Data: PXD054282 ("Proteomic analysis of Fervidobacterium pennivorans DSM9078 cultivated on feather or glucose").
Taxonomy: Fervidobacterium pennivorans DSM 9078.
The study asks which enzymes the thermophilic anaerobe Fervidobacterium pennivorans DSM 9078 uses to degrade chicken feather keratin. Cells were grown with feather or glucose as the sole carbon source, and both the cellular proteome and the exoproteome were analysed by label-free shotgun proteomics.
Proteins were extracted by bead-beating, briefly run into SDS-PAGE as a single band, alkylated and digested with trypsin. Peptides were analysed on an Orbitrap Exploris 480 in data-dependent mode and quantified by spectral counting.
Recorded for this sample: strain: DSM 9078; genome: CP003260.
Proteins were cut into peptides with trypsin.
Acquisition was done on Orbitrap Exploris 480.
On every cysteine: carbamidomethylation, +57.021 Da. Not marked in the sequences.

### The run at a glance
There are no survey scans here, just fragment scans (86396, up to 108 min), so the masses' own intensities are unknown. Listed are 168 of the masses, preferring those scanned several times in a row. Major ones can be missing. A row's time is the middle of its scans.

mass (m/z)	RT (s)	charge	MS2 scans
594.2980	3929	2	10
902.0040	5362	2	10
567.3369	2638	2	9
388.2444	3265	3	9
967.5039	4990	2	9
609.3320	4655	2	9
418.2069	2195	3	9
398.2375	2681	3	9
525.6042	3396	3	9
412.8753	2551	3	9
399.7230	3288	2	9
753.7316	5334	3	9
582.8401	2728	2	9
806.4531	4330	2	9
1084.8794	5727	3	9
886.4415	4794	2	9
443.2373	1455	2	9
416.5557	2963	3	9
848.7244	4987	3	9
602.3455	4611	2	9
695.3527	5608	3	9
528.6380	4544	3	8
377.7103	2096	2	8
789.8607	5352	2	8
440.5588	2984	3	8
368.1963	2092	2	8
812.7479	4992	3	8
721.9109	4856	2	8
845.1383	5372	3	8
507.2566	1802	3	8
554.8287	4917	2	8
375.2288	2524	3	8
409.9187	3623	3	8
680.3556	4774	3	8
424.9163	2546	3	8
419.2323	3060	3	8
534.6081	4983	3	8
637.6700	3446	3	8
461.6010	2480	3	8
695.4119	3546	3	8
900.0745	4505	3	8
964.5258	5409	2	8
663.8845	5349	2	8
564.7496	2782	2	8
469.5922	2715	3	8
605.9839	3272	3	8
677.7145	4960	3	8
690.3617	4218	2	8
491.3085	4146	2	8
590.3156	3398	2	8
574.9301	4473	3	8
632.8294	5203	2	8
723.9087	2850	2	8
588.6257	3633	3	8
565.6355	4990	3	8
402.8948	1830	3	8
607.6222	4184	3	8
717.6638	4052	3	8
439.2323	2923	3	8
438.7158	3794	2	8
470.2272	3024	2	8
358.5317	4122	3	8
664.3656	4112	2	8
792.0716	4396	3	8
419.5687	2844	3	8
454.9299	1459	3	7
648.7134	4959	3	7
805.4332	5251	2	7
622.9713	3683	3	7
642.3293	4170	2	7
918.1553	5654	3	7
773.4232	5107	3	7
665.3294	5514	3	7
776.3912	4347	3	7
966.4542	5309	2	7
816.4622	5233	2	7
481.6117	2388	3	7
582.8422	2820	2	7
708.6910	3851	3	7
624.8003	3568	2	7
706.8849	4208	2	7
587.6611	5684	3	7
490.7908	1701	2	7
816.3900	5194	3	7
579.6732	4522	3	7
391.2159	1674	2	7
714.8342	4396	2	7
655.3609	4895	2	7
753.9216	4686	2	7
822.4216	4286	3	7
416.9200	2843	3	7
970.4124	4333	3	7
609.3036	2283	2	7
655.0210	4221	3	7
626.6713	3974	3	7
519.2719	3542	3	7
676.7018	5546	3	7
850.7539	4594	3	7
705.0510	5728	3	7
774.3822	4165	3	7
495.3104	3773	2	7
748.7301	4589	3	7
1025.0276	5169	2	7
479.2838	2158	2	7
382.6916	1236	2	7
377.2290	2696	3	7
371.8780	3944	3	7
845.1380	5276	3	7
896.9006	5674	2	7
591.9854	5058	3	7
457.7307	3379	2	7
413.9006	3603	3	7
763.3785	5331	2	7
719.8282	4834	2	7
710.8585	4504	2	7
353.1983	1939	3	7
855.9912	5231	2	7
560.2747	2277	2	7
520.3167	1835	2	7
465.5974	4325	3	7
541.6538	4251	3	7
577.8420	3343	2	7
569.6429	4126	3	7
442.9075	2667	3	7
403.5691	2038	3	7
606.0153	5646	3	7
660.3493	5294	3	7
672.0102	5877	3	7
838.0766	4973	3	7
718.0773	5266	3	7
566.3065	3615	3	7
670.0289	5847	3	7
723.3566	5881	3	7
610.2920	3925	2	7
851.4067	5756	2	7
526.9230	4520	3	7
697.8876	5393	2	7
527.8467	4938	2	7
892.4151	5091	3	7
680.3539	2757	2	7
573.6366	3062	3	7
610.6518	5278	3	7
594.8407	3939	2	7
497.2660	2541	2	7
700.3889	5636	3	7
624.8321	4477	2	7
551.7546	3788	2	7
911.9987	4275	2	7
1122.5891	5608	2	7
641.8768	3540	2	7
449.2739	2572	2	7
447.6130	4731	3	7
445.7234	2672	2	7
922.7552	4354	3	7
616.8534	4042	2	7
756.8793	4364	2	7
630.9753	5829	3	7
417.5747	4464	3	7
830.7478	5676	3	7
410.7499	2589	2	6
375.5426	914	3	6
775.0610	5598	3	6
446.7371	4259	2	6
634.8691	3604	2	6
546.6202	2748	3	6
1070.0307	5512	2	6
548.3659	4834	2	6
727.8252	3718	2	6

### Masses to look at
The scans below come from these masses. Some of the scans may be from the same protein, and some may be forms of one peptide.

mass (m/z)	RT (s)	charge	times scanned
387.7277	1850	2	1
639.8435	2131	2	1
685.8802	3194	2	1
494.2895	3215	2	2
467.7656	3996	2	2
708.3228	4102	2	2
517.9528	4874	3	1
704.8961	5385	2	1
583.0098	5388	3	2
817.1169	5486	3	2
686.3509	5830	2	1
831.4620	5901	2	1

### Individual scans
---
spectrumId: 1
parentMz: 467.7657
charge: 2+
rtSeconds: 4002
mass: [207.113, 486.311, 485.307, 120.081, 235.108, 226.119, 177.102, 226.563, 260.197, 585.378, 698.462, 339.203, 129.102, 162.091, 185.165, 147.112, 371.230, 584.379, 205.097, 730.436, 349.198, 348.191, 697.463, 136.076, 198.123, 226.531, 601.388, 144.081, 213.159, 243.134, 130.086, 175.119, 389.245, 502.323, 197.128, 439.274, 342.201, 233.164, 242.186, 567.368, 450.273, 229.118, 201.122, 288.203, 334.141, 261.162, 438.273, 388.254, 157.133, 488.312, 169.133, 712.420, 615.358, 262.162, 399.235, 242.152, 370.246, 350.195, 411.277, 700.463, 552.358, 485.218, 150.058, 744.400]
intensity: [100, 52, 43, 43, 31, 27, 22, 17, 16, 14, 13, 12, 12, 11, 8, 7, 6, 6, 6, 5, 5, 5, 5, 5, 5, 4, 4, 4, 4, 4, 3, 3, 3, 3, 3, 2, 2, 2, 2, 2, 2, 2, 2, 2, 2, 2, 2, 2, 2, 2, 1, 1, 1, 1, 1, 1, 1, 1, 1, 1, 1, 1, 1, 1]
Labelled peaks: [(120.081, "imm F"), (177.102, "a2"), (260.197, "y2"), (129.102, "y1-H2O"), (147.112, "y1"), (205.097, "b2"), (730.436, "y6"), (601.388, "y5"), (130.086, "y1-NH3"), (242.186, "y2-H2O"), (334.141, "b3"), (488.312, "y4"), (712.420, "y6-H2O")]
Best hit: FGEIEVLK
Assignment confidence: 0.95
Next best: -
Probably mixed in: SFLVPQLK (2+, m/z 466.28): b2 235.108, b3 348.191, y3 388.254, y4 485.307, y5 584.379, y6 697.463

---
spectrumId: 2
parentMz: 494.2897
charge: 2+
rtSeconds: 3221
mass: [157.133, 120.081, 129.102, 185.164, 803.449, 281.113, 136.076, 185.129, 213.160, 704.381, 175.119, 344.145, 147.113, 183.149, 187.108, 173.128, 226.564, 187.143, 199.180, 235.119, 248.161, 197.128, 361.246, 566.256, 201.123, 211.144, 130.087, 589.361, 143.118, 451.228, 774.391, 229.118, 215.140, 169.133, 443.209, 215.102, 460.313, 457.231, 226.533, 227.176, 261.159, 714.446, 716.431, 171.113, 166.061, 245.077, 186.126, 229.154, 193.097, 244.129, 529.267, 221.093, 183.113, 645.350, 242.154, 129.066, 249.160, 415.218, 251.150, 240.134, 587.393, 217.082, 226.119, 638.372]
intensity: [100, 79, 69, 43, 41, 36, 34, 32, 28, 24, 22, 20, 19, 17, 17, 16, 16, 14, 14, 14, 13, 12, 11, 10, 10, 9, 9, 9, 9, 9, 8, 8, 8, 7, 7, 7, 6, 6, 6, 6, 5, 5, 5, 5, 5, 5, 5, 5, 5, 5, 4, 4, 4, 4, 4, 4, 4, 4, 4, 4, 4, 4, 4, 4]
Labelled peaks: [(157.133, "a2"), (129.102, "y1-H2O"), (803.449, "y7"), (185.129, "b2"), (704.381, "y6"), (344.145, "internal-VDE"), (147.113, "y1"), (248.161, "y2"), (361.246, "y3"), (130.087, "y1-NH3"), (589.361, "y5"), (460.313, "y4"), (457.231, "internal-IVDE")]
Best hit: AIVDEVLTK
Assignment confidence: 0.99
Next best: -

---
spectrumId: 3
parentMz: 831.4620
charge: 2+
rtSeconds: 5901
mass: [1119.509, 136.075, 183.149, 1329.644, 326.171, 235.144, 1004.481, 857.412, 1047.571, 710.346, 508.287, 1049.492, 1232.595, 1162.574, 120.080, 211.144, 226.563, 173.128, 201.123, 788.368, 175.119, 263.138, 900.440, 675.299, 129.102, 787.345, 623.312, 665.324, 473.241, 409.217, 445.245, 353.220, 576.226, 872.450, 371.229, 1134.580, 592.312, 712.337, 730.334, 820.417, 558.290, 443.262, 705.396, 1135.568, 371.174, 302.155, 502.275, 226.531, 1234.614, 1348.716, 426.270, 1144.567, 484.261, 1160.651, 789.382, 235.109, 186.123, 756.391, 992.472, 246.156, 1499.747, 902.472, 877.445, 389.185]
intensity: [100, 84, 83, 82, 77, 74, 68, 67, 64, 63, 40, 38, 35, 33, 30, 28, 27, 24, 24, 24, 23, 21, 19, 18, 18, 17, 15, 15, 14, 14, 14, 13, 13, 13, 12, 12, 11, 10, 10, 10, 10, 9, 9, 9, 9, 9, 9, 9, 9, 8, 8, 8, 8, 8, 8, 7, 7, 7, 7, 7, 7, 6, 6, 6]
Labelled peaks: [(136.075, "imm Y"), (1047.571, "y9"), (173.128, "a2"), (201.123, "b2"), (129.102, "y1-H2O"), (353.220, "b4-H2O"), (371.229, "b4"), (502.275, "b5"), (1348.716, "y12"), (484.261, "b5-H2O"), (1160.651, "y10")]
Best hit: SILGMIPYEGEVILK
Assignment confidence: 0.90
Next best: -

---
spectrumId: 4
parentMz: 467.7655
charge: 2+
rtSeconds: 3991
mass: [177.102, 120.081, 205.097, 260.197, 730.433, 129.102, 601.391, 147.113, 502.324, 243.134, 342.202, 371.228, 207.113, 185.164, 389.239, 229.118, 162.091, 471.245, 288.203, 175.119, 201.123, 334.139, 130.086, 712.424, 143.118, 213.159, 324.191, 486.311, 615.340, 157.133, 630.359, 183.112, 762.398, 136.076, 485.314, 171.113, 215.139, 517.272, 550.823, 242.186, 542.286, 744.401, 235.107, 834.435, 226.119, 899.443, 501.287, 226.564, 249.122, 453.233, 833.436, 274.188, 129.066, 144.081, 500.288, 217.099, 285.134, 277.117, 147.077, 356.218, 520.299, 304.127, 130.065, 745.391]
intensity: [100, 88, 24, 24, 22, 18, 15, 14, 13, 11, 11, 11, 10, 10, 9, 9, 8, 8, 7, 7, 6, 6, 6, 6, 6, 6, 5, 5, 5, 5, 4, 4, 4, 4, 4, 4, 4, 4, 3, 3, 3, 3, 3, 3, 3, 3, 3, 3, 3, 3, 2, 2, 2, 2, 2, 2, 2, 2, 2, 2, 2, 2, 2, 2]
Same precursor as scan 1 and at about the same time. Shared peaks include scan 1's b2, b3, y1, y2, y5 and y6.
Labelled peaks: [(177.102, "a2"), (120.081, "imm F"), (205.097, "b2"), (260.197, "y2"), (730.433, "y6"), (129.102, "y1-H2O"), (601.391, "y5"), (147.113, "y1"), (243.134, "internal-EI"), (342.202, "internal-IEV"), (185.164, "internal-VL-CO"), (229.118, "internal-EV"), (471.245, "internal-EIEV"), (201.123, "internal-EV-CO"), (334.139, "b3"), (130.086, "y1-NH3"), (712.424, "y6-H2O"), (213.159, "internal-VL"), (324.191, "internal-IEV-H2O"), (215.139, "internal-EI-CO"), (242.186, "y2-H2O")]
Best hit: FGEIEVLK
Assignment confidence: 0.75
Next best: -

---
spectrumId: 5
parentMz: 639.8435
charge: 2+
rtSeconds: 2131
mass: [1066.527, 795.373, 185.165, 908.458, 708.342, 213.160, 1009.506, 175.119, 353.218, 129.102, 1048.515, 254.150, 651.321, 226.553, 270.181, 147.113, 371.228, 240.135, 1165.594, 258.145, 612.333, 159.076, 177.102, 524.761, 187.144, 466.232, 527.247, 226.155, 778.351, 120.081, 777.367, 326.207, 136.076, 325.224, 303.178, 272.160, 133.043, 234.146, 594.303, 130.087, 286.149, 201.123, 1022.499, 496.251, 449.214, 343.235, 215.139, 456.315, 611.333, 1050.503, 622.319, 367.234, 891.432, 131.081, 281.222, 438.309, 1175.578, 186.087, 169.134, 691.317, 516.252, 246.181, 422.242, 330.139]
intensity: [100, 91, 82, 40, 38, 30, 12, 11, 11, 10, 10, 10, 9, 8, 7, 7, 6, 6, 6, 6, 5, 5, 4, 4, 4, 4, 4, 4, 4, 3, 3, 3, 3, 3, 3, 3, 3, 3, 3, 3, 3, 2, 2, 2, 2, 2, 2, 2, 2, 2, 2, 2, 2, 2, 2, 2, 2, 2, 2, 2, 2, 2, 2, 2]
Labelled peaks: [(1066.527, "y10"), (795.373, "y7"), (185.165, "a2"), (908.458, "y8"), (708.342, "y6"), (213.160, "b2"), (1009.506, "y9"), (175.119, "y1"), (353.218, "b4-H2O"), (1048.515, "y10-H2O"), (254.150, "internal-GTL-H2O"), (651.321, "y5"), (270.181, "b3"), (371.228, "b4"), (240.135, "internal-VGT-H2O"), (1165.594, "y11"), (258.145, "internal-VGT"), (159.076, "internal-GT"), (524.761, "y10-H2O++"), (187.144, "internal-TL-CO"), (778.351, "y7-NH3"), (777.367, "y7-H2O"), (136.076, "imm Y"), (303.178, "y2"), (272.160, "internal-GTL"), (594.303, "y4"), (286.149, "y2-NH3"), (201.123, "internal-LS"), (496.251, "y9-H2O++"), (449.214, "y3-NH3"), (343.235, "a4"), (215.139, "internal-TL"), (891.432, "y8-NH3"), (131.081, "internal-GT-CO"), (186.087, "internal-GQ"), (691.317, "y6-NH3"), (330.139, "internal-SGGQ")]
Best hit: LVGTLSGGQYQR
Assignment confidence: 0.99
Next best: -

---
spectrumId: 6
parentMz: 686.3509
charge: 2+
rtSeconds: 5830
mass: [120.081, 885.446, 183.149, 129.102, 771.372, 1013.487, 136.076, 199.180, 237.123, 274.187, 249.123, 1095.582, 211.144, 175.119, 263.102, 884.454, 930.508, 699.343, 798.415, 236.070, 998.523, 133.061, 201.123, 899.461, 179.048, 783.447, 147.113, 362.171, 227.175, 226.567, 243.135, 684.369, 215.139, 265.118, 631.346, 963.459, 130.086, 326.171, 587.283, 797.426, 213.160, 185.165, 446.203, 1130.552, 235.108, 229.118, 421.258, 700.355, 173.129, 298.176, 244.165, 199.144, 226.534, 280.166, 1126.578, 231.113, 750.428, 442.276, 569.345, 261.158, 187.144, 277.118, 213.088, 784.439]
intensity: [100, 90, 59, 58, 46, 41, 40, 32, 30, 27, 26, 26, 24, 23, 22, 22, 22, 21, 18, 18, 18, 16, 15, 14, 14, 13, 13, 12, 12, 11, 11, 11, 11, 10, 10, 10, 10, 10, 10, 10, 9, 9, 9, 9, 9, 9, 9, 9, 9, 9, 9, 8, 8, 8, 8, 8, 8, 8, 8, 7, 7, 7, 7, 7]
Labelled peaks: [(120.081, "imm F"), (885.446, "y7"), (136.076, "imm Y"), (274.187, "y2"), (249.123, "a2"), (1095.582, "y9"), (175.119, "y1"), (699.343, "y5"), (798.415, "y6"), (998.523, "y8"), (362.171, "internal-DFV"), (421.258, "y3"), (298.176, "internal-PIS"), (280.166, "internal-PIS-H2O"), (277.118, "b2")]
Best hit: EFPISVYDFVR
Assignment confidence: 0.99
Next best: -
Probably mixed in: NLREEEIEIFVDFFKK (3+, m/z 686.03): y1 147.113, y4 569.345, y5 684.369, y7 930.508, b8 1013.487, b9 1126.578

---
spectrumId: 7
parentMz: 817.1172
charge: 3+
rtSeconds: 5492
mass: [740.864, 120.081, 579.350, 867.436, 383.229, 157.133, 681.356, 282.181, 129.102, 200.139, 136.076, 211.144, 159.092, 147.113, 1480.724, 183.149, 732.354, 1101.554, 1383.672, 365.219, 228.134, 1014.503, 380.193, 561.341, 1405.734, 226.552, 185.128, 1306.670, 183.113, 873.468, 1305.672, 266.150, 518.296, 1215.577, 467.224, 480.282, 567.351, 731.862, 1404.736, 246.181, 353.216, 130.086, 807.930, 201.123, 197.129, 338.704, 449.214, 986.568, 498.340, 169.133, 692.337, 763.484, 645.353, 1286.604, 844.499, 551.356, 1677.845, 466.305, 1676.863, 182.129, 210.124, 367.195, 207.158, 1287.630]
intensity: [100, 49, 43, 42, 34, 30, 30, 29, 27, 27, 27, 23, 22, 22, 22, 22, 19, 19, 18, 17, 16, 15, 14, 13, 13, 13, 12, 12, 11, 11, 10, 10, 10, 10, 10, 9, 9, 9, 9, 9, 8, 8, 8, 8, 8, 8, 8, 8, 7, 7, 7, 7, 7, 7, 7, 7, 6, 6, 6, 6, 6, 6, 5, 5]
Labelled peaks: -
Best hit: none found

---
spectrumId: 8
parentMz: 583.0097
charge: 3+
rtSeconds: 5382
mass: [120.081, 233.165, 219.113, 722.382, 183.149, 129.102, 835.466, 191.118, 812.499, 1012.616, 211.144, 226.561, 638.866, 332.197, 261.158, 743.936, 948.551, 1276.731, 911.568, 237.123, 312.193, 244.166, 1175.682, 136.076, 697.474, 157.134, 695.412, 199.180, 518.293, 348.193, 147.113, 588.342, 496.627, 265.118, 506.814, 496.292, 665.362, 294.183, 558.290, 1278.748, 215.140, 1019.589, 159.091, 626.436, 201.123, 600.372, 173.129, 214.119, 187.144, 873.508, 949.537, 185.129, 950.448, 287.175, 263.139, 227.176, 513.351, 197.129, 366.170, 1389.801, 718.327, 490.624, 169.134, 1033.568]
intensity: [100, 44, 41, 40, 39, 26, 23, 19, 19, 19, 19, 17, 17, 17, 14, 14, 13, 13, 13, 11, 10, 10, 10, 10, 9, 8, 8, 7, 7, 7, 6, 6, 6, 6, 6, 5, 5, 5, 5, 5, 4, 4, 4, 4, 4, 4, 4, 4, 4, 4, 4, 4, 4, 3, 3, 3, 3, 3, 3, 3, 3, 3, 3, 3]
Labelled peaks: [(120.081, "imm F"), (233.165, "a2"), (183.149, "internal-LP-CO"), (129.102, "y1-H2O"), (812.499, "y7"), (1012.616, "y9"), (211.144, "internal-LP"), (638.866, "y11++"), (261.158, "b2"), (743.936, "y13++"), (1276.731, "y11"), (911.568, "y8"), (237.123, "internal-TY-CO"), (312.193, "internal-PLT"), (244.166, "y2"), (1175.682, "y10"), (136.076, "imm Y"), (697.474, "y6"), (157.134, "internal-AL-CO"), (695.412, "y12++"), (147.113, "y1"), (588.342, "y10++"), (496.627, "y13+++ isotope"), (265.118, "internal-TY"), (506.814, "y9++"), (496.292, "y13+++"), (294.183, "internal-PLT-H2O"), (215.140, "internal-LT"), (626.436, "y5"), (201.123, "internal-TV"), (173.129, "internal-TV-CO"), (187.144, "internal-LT-CO"), (185.129, "internal-AL"), (513.351, "y4"), (197.129, "internal-LT-H2O"), (1389.801, "y12")]
Best hit: FLPLTYTVDALRLPK
Assignment confidence: 0.99
Next best: -
Probably mixed in: FALLGFGLSNK (2+, m/z 583.83): b2 219.113, b3 332.197, y5 518.293, y6 665.362, y7 722.382, y8 835.466, y9 948.551, y10 1019.589

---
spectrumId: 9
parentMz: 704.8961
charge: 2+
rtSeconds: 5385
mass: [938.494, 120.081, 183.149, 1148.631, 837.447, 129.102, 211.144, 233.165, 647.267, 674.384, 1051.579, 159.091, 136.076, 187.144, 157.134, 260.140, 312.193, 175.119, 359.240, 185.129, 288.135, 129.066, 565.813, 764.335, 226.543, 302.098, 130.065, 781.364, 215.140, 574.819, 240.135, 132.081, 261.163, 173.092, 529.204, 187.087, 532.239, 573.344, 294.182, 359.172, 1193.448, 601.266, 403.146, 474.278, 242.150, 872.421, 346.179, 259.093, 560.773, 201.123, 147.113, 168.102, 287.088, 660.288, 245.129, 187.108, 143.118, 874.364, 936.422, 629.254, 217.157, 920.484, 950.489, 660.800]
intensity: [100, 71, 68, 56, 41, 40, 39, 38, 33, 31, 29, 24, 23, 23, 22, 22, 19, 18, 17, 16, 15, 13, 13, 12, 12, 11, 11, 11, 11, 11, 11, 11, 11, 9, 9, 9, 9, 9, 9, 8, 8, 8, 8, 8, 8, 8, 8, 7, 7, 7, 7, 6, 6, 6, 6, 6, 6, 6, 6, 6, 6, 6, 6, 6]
Compared with scan 8, this peptide measures about 338.23 Da lighter. Shared peaks include scan 8's b2. Shifted by that mass: that scan's y4 to 175.119 (y1 here), y6 to 359.240 (y3 here), y9 to 674.384 (y6 here), y10 to 837.447 (y7 here), y11 to 938.494 (y8 here).
Labelled peaks: [(938.494, "y8"), (120.081, "imm F"), (183.149, "internal-LP-CO"), (1148.631, "y10"), (837.447, "y7"), (211.144, "internal-LP"), (233.165, "a2"), (674.384, "y6"), (1051.579, "y9"), (136.076, "imm Y"), (187.144, "internal-LT-CO"), (157.134, "internal-AL-CO"), (312.193, "internal-PLT"), (175.119, "y1"), (359.240, "y3"), (185.129, "internal-AL"), (565.813, "y10-H2O++"), (215.140, "internal-LT"), (574.819, "y10++"), (261.163, "b2"), (294.182, "internal-PLT-H2O"), (201.123, "internal-TV"), (920.484, "y8-H2O")]
Best hit: FLPLTYTVDALR
Assignment confidence: 0.60
Next best: FLPLTYTVDAIR (confidence 0.35)

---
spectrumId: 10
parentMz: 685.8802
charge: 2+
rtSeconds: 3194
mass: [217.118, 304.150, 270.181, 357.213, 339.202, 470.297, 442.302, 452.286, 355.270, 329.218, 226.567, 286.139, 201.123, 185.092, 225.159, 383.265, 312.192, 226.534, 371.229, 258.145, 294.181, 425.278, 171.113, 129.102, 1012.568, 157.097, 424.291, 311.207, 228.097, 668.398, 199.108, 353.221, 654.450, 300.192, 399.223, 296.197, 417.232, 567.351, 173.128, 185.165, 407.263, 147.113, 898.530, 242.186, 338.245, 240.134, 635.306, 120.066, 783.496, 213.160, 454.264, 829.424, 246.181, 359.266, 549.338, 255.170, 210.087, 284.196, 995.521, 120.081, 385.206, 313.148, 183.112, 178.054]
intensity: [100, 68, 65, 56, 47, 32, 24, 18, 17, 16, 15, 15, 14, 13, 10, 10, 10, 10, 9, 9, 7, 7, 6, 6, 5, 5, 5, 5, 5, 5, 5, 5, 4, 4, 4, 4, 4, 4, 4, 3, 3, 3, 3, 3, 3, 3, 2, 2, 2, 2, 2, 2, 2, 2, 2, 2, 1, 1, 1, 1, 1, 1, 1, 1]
Labelled peaks: [(129.102, "y1-H2O"), (1012.568, "y9"), (228.097, "b3-H2O"), (654.450, "y6"), (147.113, "y1"), (898.530, "y8"), (783.496, "y7"), (246.181, "y2"), (359.266, "y3")]
Best hit: ASSLNDEPVVIVK
Assignment confidence: 0.90
Next best: -

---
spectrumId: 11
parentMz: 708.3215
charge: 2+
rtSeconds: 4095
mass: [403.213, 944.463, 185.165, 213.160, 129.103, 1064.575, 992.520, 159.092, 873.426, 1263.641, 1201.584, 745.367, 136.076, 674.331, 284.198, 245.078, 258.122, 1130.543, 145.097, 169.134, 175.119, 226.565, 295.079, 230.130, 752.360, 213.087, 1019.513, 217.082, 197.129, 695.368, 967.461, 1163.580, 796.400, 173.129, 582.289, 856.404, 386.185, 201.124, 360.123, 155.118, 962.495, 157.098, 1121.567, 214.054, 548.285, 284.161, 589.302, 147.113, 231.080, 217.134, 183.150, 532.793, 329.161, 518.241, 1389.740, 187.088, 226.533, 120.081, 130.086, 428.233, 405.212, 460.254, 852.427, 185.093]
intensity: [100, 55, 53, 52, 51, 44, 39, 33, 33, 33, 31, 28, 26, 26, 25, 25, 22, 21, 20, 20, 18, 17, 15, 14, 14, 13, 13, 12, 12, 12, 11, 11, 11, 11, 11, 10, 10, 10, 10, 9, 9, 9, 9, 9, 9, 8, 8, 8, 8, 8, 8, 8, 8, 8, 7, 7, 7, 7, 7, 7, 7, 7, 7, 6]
Labelled peaks: -
Best hit: unassigned
Part of the spectrum fits: IVAWAQAGVDPMR (2+, m/z 707.37): y1 175.119, b2 213.160, b3 284.198, y3 403.213, y4 518.241, y6 674.331, y7 745.367, y8 873.426, y9 944.463, y10 1130.543, y11 1201.584

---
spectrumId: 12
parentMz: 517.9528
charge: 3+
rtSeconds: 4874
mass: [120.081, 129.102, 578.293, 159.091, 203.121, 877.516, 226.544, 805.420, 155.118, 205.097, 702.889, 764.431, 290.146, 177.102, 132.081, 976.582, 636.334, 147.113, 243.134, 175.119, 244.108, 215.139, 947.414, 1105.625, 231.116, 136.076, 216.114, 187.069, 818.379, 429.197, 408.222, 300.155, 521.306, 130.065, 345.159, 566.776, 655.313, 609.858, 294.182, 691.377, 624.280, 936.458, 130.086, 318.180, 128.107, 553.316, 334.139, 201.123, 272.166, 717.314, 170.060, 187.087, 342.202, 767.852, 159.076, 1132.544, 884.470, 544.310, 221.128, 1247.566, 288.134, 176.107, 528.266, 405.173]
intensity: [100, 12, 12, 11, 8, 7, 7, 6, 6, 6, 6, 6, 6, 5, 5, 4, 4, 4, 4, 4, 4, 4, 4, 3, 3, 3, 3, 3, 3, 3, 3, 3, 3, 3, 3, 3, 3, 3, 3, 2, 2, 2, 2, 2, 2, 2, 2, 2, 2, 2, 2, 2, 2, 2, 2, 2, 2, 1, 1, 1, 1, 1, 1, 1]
Relative to scan 1, the neutral mass is about 617.32 Da heavier. Recurring here: that scan's b2, b3 and y1. Shifted by that mass: that scan's y2 to 877.516 (y7 here), y4 to 1105.625 (y9 here).
Labelled peaks: [(120.081, "imm F"), (129.102, "y1-H2O"), (877.516, "y7"), (205.097, "b2"), (702.889, "y12++"), (764.431, "y6"), (177.102, "a2"), (976.582, "y8"), (636.334, "y5"), (147.113, "y1"), (243.134, "internal-EI"), (215.139, "internal-EI-CO"), (1105.625, "y9"), (429.197, "internal-GEIE"), (408.222, "y3"), (300.155, "internal-GEI"), (521.306, "y4"), (609.858, "y10++"), (294.182, "y2"), (130.086, "y1-NH3"), (553.316, "y9++"), (334.139, "b3"), (187.087, "b2-H2O"), (342.202, "internal-IEV"), (544.310, "y9-H2O++")]
Best hit: FGEIEVLKDINFK
Assignment confidence: 0.99
Next best: -

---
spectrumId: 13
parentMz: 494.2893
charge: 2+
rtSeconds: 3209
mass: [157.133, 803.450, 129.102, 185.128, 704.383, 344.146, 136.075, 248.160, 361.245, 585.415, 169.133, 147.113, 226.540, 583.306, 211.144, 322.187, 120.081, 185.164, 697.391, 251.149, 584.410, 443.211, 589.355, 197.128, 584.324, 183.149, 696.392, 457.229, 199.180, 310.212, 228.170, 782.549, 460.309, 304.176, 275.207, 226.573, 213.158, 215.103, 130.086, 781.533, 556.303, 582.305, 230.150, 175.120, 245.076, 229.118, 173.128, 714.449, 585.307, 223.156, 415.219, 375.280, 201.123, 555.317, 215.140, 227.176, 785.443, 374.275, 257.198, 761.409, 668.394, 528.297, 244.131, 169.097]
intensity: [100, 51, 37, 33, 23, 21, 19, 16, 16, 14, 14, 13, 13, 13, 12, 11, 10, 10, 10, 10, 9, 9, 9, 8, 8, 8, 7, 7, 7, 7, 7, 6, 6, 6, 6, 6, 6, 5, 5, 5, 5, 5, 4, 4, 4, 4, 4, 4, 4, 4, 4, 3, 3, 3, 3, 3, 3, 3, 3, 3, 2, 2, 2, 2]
The same precursor as scan 2 and at about the same time. The peaks in common include that scan's b2, y1, y2, y3, y4, y5, y6 and y7.
Labelled peaks: [(157.133, "a2"), (803.450, "y7"), (129.102, "y1-H2O"), (185.128, "b2"), (704.383, "y6"), (344.146, "internal-VDE"), (248.160, "y2"), (361.245, "y3"), (147.113, "y1"), (185.164, "internal-IV-CO"), (443.211, "internal-VDEV"), (589.355, "y5"), (197.128, "internal-LT-H2O"), (457.229, "internal-IVDE"), (460.309, "y4"), (213.158, "internal-IV"), (215.103, "internal-VD"), (130.086, "y1-NH3"), (230.150, "y2-H2O"), (245.076, "internal-DE"), (229.118, "internal-EV"), (201.123, "internal-EV-CO"), (215.140, "internal-LT"), (785.443, "y7-H2O")]
Best hit: AIVDEVLTK
Assignment confidence: 0.99
Next best: -

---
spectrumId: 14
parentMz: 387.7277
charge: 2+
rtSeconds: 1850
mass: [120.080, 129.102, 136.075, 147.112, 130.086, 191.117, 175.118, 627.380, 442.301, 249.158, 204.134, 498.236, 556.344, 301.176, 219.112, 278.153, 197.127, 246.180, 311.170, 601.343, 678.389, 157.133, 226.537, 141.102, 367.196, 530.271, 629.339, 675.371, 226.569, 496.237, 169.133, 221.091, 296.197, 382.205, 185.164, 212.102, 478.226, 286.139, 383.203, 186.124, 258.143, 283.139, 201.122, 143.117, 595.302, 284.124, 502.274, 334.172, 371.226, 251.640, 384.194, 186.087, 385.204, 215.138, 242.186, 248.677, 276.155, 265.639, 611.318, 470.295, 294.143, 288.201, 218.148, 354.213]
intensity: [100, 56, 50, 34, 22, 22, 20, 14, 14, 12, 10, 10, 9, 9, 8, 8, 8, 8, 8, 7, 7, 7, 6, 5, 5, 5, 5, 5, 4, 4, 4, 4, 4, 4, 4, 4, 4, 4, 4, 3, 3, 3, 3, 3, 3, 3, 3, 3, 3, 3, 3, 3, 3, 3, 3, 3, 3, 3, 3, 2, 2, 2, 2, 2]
Labelled peaks: [(120.080, "imm F"), (129.102, "y1-H2O"), (147.112, "y1"), (130.086, "y1-NH3"), (191.117, "a2"), (627.380, "y6"), (442.301, "y4"), (556.344, "y5"), (219.112, "b2"), (246.180, "y2"), (311.170, "internal-NPV"), (296.197, "internal-PVV"), (382.205, "internal-ANPV"), (283.139, "internal-ANP"), (611.318, "b6-NH3")]
Best hit: FANPVVK
Assignment confidence: 0.99
Next best: -
Probably mixed in: LKEVVVEYGK (3+, m/z 388.56): y2 204.134, b2 242.186, y3 367.196, b3 371.226, b4 470.295, y4 496.237, y5 595.302

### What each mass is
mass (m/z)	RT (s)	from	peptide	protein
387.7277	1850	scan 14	FANPVVK	ABC-type multidrug transport system, permease component (H9UC26)
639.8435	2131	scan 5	LVGTLSGGQYQR	ATPase component of Mn/Zn ABC-type transporter (H9UCN9)
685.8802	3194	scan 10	ASSLNDEPVVIVK	ATPase component of Mn/Zn ABC-type transporter (H9UCN9)
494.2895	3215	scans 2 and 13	AIVDEVLTK	ATPase component of Mn/Zn ABC-type transporter (H9UCN9)
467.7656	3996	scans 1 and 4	FGEIEVLK	ATPase component of Mn/Zn ABC-type transporter (H9UCN9)
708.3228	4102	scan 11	unassigned	-
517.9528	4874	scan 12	FGEIEVLKDINFK	ATPase component of Mn/Zn ABC-type transporter (H9UCN9)
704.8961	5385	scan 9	FLPLTYTVDALR (I or L uncertain)	ABC-type multidrug transport system, permease component (H9UC26)
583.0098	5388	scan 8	FLPLTYTVDALRLPK	ABC-type multidrug transport system, permease component (H9UC26)
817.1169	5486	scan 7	unassigned	-
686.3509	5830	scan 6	EFPISVYDFVR	ATPase component of Mn/Zn ABC-type transporter (H9UCN9)
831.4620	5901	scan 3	SILGMIPYEGEVILK	ATPase component of Mn/Zn ABC-type transporter (H9UCN9)

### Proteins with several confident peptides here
- Scans 1, 2, 3, 5, 6, 10, 12 and 13: 7 peptides of ATPase component of Mn/Zn ABC-type transporter (Ferpe_1189, H9UCN9). These scans cover residues 2-14, 20-32, 55-69, 84-94, 105-113 and 123-134 of its 253 residues. Scan 4 may belong here too.
- Scans 8, 9 and 14: 3 peptides of ABC-type multidrug transport system, permease component (Ferpe_0959, H9UC26). These scans cover residues 317-323 and 328-342 of its 378 residues.